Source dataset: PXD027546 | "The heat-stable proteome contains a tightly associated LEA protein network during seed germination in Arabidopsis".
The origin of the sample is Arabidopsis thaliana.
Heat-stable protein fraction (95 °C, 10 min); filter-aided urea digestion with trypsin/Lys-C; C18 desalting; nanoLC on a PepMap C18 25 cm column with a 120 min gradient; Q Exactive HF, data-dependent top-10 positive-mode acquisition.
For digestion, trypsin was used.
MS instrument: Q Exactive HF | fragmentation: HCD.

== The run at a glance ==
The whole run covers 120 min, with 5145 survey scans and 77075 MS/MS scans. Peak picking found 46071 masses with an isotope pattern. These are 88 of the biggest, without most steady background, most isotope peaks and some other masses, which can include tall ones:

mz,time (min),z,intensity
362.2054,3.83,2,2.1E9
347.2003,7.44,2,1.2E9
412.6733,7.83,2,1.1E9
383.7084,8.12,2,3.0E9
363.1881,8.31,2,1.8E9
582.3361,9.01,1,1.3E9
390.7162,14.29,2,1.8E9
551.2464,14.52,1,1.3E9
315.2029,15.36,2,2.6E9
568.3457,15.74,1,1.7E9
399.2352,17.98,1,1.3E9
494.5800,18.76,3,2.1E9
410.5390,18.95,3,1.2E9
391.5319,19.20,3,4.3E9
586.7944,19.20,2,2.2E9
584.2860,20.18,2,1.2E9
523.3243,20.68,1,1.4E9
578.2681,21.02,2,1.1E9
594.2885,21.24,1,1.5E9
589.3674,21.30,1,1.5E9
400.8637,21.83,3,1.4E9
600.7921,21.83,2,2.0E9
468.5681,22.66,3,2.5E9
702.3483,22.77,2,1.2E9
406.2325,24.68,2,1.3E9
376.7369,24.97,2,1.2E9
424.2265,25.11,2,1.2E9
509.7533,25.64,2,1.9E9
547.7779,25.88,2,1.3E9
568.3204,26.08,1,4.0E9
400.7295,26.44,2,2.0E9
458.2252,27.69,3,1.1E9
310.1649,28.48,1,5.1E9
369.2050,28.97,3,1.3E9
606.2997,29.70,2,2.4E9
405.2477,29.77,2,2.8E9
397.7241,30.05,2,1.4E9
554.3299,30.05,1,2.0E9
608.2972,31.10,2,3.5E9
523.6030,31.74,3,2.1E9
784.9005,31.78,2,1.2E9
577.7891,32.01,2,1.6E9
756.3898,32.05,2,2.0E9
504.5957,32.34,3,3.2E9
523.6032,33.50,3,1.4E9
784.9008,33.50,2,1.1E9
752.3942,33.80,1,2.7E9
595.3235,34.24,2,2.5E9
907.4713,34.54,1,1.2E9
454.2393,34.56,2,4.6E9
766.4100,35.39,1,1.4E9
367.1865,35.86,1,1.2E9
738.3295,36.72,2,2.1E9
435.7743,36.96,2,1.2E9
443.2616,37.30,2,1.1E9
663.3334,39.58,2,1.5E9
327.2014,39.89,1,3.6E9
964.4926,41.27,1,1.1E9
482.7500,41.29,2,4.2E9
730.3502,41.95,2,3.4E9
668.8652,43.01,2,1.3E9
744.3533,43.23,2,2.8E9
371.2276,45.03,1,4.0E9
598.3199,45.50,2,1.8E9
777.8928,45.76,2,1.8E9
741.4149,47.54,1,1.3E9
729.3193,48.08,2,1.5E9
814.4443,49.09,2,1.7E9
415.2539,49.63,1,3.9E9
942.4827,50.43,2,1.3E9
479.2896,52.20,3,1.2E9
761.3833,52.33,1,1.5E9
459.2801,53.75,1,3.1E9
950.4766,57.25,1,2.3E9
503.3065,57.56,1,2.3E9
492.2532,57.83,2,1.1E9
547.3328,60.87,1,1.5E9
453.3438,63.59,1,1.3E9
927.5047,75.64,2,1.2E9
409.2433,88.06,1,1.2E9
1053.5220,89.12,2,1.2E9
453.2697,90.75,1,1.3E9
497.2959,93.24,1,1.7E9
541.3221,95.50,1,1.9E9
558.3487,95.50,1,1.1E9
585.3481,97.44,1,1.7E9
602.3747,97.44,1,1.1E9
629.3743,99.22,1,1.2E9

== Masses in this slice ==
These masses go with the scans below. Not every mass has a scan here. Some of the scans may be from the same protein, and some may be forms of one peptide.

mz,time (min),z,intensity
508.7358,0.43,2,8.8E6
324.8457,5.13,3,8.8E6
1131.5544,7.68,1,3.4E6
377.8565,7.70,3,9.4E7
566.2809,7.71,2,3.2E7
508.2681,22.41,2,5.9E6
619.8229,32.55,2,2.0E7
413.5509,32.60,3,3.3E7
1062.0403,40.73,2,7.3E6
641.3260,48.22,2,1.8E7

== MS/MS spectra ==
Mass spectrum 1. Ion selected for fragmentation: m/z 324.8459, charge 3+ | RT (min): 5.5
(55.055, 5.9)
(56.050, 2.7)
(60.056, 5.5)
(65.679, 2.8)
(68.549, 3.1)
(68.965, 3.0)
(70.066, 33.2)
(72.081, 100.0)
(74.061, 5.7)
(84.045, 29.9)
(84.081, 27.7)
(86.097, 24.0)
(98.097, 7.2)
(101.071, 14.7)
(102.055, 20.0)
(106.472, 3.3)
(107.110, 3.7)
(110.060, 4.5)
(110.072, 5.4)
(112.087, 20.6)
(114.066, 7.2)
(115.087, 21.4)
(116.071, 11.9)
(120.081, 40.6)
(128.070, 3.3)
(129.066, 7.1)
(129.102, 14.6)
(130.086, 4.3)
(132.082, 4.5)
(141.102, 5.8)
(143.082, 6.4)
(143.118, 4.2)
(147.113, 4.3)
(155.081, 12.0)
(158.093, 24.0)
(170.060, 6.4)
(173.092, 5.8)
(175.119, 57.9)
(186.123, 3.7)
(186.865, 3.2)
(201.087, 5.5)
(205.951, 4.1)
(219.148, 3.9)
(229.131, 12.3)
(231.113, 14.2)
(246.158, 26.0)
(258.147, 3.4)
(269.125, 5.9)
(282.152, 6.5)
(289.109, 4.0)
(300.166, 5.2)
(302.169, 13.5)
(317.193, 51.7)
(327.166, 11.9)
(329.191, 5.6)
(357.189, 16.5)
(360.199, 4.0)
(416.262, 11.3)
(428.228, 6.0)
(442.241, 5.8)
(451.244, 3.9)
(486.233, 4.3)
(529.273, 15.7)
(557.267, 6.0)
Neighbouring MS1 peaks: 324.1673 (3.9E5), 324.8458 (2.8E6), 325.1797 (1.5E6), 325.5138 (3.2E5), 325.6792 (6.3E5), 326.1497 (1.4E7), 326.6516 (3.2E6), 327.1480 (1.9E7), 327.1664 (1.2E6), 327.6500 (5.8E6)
Fragment assignments: imm V 72.081, imm E-18 84.045, imm E 102.055, imm R-17 112.087, int(AA-28) 115.087, int(AA) 143.082, y1-17 158.093, a2 173.092, y1 175.119, b2 201.087, y2-17 229.131, y2 246.158, y3-17 300.166, y3 317.193, a3 329.191, b3 357.189, y4 416.262, b4 428.228, y8-18(2+) 442.241, y8(2+) 451.244, int(ERAE) 486.233, a5 529.273, b5 557.267
Call: AERAEVAAR (prob. 0.99)
Source protein: Late embryogenesis abundant protein ECP63 (ECP63, Q9SKP0)

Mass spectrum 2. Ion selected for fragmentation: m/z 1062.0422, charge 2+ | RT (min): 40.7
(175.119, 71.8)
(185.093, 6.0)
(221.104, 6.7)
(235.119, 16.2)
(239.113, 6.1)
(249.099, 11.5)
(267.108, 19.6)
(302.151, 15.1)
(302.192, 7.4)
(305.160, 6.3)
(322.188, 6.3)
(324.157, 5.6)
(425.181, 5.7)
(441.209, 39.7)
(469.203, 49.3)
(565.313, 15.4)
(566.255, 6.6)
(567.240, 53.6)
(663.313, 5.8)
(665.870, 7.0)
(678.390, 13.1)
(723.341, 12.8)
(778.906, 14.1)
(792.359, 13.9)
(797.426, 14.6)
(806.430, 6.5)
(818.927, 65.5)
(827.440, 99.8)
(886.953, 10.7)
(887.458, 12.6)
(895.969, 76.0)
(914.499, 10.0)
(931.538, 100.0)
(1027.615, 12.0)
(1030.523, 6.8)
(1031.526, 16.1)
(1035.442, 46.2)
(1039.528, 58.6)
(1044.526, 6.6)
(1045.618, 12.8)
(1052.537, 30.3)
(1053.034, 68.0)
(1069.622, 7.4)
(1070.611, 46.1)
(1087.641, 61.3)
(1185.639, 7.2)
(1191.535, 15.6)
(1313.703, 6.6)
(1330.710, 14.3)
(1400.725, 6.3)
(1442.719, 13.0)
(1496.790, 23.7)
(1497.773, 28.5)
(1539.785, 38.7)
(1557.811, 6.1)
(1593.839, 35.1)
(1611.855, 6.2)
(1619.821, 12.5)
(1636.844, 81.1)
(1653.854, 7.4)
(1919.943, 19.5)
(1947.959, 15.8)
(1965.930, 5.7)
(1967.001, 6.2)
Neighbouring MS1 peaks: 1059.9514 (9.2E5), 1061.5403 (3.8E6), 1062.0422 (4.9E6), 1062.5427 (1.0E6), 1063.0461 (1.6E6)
Fragment assignments: y1 175.119, b2-18 185.093, int(HP) 235.119, int(EH-28) 239.113, int(EH-18) 249.099, int(EH) 267.108, y2-17 305.160, y2 322.188, int(PPE) 324.157, a4 441.209, b4 469.203, y5 565.313, b5 566.255, int(PPEQD) 567.240, b6 663.313, y12(2+) 665.870, y6 678.390, int(PPEQDR) 723.341, y14(2+) 778.906, b7 792.359, y15-17(2+) 818.927, y15(2+) 827.440, y16-18(2+) 886.953, y16-17(2+) 887.458, y16(2+) 895.969, y9-17 914.499, y9 931.538, b9 1035.442, precursor-18(2+) 1052.537, precursor-17(2+) 1053.034, y10-18 1069.622, y10-17 1070.611, y10 1087.641, y11-17 1185.639, b10 1191.535, y12-17 1313.703, y12 1330.710, y13-17 1442.719, b14-18 1539.785, y15-17 1636.844, y15 1653.854, y17 1919.943, b18 1947.959
Call: TTEHPPEQDRPGVIGSVFR isolated at M+1 (prob. 0.99)
Source protein: Late embryogenesis abundant protein ECP63 (ECP63, Q9SKP0)

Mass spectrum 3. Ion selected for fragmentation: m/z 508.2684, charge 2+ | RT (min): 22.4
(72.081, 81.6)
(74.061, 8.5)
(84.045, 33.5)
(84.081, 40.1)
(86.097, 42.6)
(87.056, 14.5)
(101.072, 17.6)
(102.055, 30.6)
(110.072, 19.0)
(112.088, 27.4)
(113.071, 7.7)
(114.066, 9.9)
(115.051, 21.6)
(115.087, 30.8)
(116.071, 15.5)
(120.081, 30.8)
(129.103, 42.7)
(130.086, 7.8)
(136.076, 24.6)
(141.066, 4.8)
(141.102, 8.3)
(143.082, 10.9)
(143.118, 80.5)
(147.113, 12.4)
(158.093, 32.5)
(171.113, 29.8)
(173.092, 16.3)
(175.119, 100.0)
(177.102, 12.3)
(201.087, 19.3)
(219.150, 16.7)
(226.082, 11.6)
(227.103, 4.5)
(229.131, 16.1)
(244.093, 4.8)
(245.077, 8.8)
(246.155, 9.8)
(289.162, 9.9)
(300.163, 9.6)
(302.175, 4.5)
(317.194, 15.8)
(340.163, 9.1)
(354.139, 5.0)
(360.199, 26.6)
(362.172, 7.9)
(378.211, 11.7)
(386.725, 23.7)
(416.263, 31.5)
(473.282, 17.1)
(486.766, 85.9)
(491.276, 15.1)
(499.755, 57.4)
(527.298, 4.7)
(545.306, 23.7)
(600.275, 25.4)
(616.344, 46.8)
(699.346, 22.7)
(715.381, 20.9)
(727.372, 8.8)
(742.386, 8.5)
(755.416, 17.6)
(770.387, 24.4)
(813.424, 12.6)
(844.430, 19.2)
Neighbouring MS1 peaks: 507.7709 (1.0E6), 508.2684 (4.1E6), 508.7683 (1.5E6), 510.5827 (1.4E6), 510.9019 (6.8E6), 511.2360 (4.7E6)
Against scan 1, this peptide measures about 43.01 Da heavier. The peaks in common include that scan's y1, y2, y3 and y4. Moved by the same mass: that scan's b2 to 244.093, b5 to 600.275.
Fragment assignments: imm V 72.081, imm E-18 84.045, a1 87.056, imm E 102.055, imm R-17 112.088, b1 115.051, int(AA-28) 115.087, int(AA) 143.082, int(VA-28) 143.118, y1-17 158.093, int(VA) 171.113, int(AE-28) 173.092, y1 175.119, int(AE) 201.087, b2-18 226.082, y2-17 229.131, b2 244.093, y2 246.155, y3 317.194, y7-17(2+) 378.211, y7(2+) 386.725, y4 416.263, precursor-17(2+) 499.755, y5-18 527.298, y5 545.306, b5 600.275, y6 616.344, b6 699.346, a7 742.386, y7-17 755.416, b7 770.387
Call: [+43.0058]-AERAEVAAR (prob. 0.85); alternatively anything else (prob. 0.15)
Source protein: Late embryogenesis abundant protein ECP63 (ECP63, Q9SKP0)

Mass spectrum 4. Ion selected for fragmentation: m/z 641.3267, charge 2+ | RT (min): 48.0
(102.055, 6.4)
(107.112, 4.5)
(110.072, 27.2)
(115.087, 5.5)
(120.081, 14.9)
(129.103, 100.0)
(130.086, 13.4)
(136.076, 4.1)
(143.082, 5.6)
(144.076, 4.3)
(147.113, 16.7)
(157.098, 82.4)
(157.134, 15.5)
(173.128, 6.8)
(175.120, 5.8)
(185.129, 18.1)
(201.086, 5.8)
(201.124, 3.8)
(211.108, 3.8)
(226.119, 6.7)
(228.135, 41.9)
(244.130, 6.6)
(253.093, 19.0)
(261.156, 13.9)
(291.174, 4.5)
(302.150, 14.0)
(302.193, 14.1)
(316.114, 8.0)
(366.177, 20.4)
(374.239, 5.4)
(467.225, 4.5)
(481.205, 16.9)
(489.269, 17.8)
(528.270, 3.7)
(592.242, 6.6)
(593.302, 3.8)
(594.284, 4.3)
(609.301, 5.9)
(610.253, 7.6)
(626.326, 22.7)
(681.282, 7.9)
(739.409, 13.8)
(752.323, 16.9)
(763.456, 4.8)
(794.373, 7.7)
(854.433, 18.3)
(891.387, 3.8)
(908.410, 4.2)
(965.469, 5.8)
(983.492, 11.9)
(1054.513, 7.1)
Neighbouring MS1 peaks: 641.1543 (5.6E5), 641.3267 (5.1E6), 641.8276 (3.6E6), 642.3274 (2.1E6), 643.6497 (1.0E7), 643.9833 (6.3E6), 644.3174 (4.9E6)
Fragment assignments: imm E 102.055, imm H 110.072, int(AA-28) 115.087, a1 129.103, y1-17 130.086, int(AA) 143.082, y1 147.113, b1 157.098, int(AE) 201.086, b2 228.135, y2-17 244.130, int(HD) 253.093, y2 261.156, int(AED) 316.114, int(DLH) 366.177, y3 374.239, int(DLHD) 481.205, y4 489.269, y5-17 609.301, y5 626.326, y6 739.409, y7 854.433, b8 908.410, y8-18 965.469, y9 1054.513
Call: [+43.0058]-LAAEDLHDINK (prob. 0.90)
Source protein: Late embryogenesis abundant protein ECP63 (ECP63, Q9SKP0)

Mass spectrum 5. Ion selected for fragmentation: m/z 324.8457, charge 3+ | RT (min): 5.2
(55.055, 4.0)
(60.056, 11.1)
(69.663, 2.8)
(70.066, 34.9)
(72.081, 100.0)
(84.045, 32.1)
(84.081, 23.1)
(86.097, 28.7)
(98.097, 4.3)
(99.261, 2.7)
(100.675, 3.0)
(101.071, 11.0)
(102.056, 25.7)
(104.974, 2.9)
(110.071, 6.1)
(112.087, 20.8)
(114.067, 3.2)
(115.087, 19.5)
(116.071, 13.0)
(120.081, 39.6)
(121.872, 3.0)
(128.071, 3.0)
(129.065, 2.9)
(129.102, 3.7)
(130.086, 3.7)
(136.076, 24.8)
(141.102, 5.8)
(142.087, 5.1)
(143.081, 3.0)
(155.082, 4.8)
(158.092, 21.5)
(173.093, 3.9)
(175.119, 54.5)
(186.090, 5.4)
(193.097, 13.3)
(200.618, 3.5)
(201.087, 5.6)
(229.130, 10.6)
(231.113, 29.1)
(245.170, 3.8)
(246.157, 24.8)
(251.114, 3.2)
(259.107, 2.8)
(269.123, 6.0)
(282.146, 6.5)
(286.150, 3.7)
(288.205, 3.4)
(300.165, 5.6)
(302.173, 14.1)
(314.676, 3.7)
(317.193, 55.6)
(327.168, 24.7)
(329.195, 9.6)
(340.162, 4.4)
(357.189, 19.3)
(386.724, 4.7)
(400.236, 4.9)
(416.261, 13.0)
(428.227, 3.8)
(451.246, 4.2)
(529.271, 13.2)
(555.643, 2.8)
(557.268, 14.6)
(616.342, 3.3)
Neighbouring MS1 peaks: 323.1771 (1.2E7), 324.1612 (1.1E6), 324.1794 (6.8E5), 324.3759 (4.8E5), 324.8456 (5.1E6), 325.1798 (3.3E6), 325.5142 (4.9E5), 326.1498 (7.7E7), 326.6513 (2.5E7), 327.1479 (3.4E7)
The same precursor as scan 1 and at about the same time. Recurring here: scan 1's b3, b4, b5, y1, y2, y3, y4 and y8(2+).
Fragment assignments: imm V 72.081, imm E-18 84.045, imm E 102.056, imm R-17 112.087, int(AA-28) 115.087, int(AA) 143.081, y1-17 158.092, a2 173.093, y1 175.119, b2 201.087, y2-17 229.130, y2 246.157, int(ER) 286.150, y3-17 300.165, y3 317.193, a3 329.195, b3-17 340.162, b3 357.189, y7(2+) 386.724, y4 416.261, b4 428.227, y8(2+) 451.246, a5 529.271, b5 557.268, y6 616.342
Call: AERAEVAAR (prob. 0.99)
Source protein: Late embryogenesis abundant protein ECP63 (ECP63, Q9SKP0)

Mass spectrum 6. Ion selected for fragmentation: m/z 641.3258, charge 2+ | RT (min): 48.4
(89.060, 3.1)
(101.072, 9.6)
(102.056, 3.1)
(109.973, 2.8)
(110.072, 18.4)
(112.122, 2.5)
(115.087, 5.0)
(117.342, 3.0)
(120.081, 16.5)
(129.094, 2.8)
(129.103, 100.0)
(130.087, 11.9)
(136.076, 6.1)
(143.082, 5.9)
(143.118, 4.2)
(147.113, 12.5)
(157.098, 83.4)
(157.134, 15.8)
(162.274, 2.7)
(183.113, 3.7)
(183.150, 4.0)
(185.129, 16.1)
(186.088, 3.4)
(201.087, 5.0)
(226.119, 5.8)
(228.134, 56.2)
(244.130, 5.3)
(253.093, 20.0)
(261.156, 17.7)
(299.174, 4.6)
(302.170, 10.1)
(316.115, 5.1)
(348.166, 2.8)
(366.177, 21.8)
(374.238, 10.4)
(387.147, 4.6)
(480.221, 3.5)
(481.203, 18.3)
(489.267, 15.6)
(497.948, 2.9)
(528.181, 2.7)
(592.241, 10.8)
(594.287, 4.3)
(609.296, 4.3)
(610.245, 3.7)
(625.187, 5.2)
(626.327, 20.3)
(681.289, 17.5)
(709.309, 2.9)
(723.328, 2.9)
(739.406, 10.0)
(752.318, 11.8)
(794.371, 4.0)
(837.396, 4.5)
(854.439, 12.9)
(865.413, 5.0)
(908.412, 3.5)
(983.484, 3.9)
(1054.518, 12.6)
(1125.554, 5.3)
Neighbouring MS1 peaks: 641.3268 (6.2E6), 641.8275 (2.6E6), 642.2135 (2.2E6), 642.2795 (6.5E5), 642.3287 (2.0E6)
The same precursor as scan 4 and at about the same time. Shared peaks include that scan's y1, y2, y3, y4, y5, y6, y7 and y9.
Fragment assignments: imm E 102.056, imm H 110.072, int(AA-28) 115.087, a1 129.103, y1-17 130.087, int(AA) 143.082, y1 147.113, b1 157.098, int(AE) 201.087, b2 228.134, y2-17 244.130, int(HD) 253.093, y2 261.156, b3 299.174, int(AED) 316.115, int(DLH) 366.177, y3 374.238, int(HDIN) 480.221, int(DLHD) 481.203, y4 489.267, y5-17 609.296, y5 626.327, y6 739.406, y7 854.439, b8 908.412, y8 983.484, y9 1054.518, y10 1125.554
Call: [+43.0058]-LAAEDLHDINK (prob. 0.90)
Source protein: Late embryogenesis abundant protein ECP63 (ECP63, Q9SKP0)

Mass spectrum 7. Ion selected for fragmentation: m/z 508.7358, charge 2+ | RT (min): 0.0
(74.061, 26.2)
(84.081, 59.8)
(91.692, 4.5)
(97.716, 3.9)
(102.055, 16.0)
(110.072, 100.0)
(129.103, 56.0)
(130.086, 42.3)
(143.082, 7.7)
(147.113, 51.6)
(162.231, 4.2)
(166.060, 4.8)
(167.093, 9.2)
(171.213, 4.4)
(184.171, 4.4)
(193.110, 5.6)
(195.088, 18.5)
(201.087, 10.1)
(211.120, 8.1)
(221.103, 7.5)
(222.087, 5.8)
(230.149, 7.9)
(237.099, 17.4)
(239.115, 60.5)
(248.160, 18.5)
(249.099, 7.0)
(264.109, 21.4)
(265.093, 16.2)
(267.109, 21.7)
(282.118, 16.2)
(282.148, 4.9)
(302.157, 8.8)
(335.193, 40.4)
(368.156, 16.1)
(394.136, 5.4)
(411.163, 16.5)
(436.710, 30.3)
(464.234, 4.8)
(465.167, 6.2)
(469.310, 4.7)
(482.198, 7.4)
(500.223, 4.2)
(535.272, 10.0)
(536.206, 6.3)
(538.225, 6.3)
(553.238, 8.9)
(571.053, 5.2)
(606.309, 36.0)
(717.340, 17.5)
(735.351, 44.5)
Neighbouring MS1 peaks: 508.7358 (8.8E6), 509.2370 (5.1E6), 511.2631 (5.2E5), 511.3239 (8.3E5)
Fragment assignments: imm T 74.061, imm K-17 84.081, imm E 102.055, imm H 110.072, y1-18 129.103, y1-17 130.086, int(AA) 143.082, y1 147.113, int(EA) 201.087, y2-18 230.149, int(HE-28) 239.115, y2 248.160, int(HE-18) 249.099, b2-18 264.109, int(HE) 267.109, b2 282.118, y3 335.193, b3 411.163, y8(2+) 436.710, y4 464.234, b4 482.198, precursor-17(2+) 500.223, y5 535.272, b5 553.238, y6 606.309, y7-18 717.340, y7 735.351
Call: [+43.0058]-THEAAESTK (prob. 0.90)
Source protein: Late embryogenesis abundant protein ECP63 (ECP63, Q9SKP0)

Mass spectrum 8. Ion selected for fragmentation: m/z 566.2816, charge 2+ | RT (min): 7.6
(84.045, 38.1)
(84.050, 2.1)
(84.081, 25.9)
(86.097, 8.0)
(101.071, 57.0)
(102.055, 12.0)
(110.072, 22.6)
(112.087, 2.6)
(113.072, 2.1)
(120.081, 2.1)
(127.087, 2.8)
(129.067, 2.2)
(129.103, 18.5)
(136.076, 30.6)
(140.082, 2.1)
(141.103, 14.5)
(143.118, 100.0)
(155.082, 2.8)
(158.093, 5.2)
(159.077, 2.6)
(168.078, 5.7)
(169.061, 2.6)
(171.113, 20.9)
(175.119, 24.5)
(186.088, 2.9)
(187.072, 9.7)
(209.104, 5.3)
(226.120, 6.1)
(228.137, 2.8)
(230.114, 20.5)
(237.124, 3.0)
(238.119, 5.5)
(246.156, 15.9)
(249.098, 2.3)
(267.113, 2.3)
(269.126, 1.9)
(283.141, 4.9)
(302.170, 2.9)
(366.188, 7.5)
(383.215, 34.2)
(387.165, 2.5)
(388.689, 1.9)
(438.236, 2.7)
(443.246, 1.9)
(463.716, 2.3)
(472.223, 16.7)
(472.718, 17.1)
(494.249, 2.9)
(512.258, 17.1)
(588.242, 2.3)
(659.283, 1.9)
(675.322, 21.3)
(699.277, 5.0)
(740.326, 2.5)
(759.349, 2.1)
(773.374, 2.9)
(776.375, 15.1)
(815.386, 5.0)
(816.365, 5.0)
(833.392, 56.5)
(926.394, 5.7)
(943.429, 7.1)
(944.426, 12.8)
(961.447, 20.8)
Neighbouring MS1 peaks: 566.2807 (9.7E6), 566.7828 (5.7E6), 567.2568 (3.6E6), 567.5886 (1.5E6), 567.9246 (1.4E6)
Fragment assignments: imm E-18 84.045, imm Q 101.071, imm E 102.055, imm H 110.072, imm R-17 112.087, imm Y 136.076, a2 143.118, y1-17 158.093, int(GT) 159.077, b2 171.113, y1 175.119, int(QG) 186.088, int(HA) 209.104, int(VQ) 228.137, y2 246.156, y3-17 366.188, y3 383.215, y6(2+) 388.689, y8-18(2+) 472.223, y8-17(2+) 472.718, y4-18 494.249, y4 512.258, y5 675.322, y6-17 759.349, y6 776.375, y7-18 815.386, y7-17 816.365, y7 833.392, y8-17 944.426, y8 961.447
Call: AVQGTYEHAR (prob. 0.99)
Source protein: Late embryogenesis abundant protein ECP63 (ECP63, Q9SKP0)

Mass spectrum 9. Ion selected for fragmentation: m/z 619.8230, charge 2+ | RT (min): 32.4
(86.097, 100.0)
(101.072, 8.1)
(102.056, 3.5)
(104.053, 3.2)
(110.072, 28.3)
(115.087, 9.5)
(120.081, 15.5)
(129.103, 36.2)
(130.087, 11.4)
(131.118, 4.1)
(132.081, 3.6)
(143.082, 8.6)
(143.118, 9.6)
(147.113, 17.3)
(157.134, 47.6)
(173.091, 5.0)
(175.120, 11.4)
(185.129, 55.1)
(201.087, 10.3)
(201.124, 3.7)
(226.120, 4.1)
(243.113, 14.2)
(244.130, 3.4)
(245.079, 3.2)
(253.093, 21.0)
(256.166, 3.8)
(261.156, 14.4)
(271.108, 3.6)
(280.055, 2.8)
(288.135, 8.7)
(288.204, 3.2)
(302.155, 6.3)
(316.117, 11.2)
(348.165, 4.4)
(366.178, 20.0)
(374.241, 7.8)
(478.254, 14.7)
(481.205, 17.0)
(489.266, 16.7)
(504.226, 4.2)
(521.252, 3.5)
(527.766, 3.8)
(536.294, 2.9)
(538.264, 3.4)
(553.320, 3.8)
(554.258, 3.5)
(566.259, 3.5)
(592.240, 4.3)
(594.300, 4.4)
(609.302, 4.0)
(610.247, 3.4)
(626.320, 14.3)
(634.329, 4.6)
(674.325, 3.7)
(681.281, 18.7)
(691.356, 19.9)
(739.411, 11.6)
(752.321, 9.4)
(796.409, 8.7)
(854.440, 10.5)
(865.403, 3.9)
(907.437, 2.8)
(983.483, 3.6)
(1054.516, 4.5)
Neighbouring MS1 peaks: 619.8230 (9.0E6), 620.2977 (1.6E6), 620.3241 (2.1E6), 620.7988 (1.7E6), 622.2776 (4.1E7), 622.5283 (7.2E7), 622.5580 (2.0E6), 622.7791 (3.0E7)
Against scan 6, the neutral mass is about 43.01 Da lighter. Recurring here: that scan's y2, y3, y4, y5, y6, y7, y8 and y9. Moved by the same mass: scan 6's b2 to 185.129, b3 to 256.166, b8 to 865.403.
Fragment assignments: imm L/I 86.097, imm E 102.056, imm H 110.072, int(AA-28) 115.087, y1-18 129.103, y1-17 130.087, int(AA) 143.082, y1 147.113, a2 157.134, int(AE-28) 173.091, b2 185.129, int(AE) 201.087, y2-17 244.130, int(ED) 245.079, int(HD) 253.093, b3 256.166, y2 261.156, int(DLH) 366.178, y3 374.241, int(DLHD) 481.205, y4 489.266, y9(2+) 527.766, b10-17(2+) 538.264, y5-17 609.302, y5 626.320, y6 739.411, y7 854.440, b8 865.403, y8 983.483, y9 1054.516
Call: LAAEDLHDINK (prob. 0.99)
Source protein: Late embryogenesis abundant protein ECP63 (ECP63, Q9SKP0)

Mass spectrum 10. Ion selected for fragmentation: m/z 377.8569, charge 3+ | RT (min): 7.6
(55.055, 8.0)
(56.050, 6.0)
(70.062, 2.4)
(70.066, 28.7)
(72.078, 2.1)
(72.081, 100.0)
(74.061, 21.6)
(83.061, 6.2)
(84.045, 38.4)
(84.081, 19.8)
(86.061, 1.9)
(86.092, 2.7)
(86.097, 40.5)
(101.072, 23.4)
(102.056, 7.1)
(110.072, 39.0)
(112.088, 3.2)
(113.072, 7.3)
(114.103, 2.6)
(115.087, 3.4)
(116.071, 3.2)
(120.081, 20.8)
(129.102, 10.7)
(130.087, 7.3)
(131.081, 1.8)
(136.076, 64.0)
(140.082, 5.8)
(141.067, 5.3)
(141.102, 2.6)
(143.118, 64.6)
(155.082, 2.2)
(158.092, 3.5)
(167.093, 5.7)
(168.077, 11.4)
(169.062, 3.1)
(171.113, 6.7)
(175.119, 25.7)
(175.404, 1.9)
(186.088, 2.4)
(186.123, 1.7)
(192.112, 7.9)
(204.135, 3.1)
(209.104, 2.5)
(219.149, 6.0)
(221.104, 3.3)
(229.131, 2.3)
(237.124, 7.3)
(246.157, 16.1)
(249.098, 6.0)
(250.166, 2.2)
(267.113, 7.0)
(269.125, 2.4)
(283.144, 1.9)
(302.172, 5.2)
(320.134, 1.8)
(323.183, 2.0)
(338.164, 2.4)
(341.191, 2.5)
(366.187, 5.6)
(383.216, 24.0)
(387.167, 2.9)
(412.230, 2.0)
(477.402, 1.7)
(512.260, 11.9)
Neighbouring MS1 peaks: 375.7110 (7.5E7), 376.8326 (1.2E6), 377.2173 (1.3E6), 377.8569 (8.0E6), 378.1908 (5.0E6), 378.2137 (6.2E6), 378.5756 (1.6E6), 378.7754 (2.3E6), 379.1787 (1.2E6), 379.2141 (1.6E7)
The same neutral mass as scan 8, in a different charge state and at about the same time. Shared peaks include scan 8's b2, y1, y2, y3 and y4.
Fragment assignments: imm V 72.081, imm T 74.061, imm E-18 84.045, imm Q 101.072, imm E 102.056, imm H 110.072, imm R-17 112.088, imm Y 136.076, a2 143.118, y1-17 158.092, b2 171.113, y1 175.119, int(QG) 186.088, y3(2+) 192.112, int(HA) 209.104, y2-17 229.131, y2 246.157, y5(2+) 338.164, y3-17 366.187, y3 383.216, y4 512.260
Call: AVQGTYEHAR (prob. 0.95)
Source protein: Late embryogenesis abundant protein ECP63 (ECP63, Q9SKP0)

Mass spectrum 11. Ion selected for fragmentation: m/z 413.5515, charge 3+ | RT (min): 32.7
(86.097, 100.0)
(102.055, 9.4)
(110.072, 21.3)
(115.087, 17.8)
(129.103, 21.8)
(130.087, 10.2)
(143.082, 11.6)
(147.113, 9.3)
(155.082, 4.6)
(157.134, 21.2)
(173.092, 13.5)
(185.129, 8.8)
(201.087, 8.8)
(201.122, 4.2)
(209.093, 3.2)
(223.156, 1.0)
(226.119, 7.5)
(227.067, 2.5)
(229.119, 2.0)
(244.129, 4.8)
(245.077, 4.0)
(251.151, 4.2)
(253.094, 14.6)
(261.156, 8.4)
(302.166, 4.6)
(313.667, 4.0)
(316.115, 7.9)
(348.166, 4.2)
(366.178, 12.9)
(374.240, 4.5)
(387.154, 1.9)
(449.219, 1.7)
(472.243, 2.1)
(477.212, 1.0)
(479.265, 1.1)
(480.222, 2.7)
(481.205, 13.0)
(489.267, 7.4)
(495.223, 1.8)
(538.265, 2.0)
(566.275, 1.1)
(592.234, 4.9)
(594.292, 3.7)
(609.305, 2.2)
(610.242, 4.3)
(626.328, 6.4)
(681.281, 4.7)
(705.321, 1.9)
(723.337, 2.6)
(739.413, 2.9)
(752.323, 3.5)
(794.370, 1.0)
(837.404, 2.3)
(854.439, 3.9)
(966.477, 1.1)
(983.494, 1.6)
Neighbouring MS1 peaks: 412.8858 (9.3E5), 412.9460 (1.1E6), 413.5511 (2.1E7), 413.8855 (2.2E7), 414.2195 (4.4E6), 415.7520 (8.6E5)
The same neutral mass as scan 9, at another charge and at about the same time. Shared peaks include scan 9's b2, y1, y2, y3, y4, y5, y6 and y7.
Fragment assignments: imm L/I 86.097, imm E 102.055, imm H 110.072, int(AA-28) 115.087, y1-18 129.103, y1-17 130.087, int(AA) 143.082, y1 147.113, a2 157.134, int(AE-28) 173.092, b2 185.129, int(AE) 201.087, int(DL-28) 201.122, int(LH-28) 223.156, int(ED-18) 227.067, int(DL) 229.119, y2-17 244.129, int(ED) 245.077, int(LH) 251.151, int(HD) 253.094, y2 261.156, y5(2+) 313.667, int(AED) 316.115, int(DLH) 366.178, y3 374.240, int(AAED) 387.154, y4-17 472.243, int(LHDI) 479.265, int(HDIN) 480.222, int(DLHD) 481.205, y4 489.267, int(EDLH) 495.223, y5-17 609.305, y5 626.328, y6 739.413, y7-17 837.404, y7 854.439
Call: LAAEDLHDINK (prob. 0.99)
Source protein: Late embryogenesis abundant protein ECP63 (ECP63, Q9SKP0)

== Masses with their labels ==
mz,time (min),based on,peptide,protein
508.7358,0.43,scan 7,[+43.0058]-THEAAESTK,ECP63
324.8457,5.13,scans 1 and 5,AERAEVAAR,ECP63
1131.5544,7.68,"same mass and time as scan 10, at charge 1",AVQGTYEHAR,ECP63
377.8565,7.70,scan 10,AVQGTYEHAR,ECP63
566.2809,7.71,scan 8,AVQGTYEHAR,ECP63
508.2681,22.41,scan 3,[+43.0058]-AERAEVAAR,ECP63
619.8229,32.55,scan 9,LAAEDLHDINK,ECP63
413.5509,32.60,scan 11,LAAEDLHDINK,ECP63
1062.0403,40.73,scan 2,TTEHPPEQDRPGVIGSVFR isolated at M+1,ECP63
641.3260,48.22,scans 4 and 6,[+43.0058]-LAAEDLHDINK,ECP63

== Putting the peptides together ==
- Scans 1, 2, 3, 4, 5, 6, 7, 8, 9, 10 and 11: 5 peptides of Late embryogenesis abundant protein ECP63 (ECP63, Q9SKP0). These scans cover residues 8-27, 42-70 and 77-85 of its 448 residues.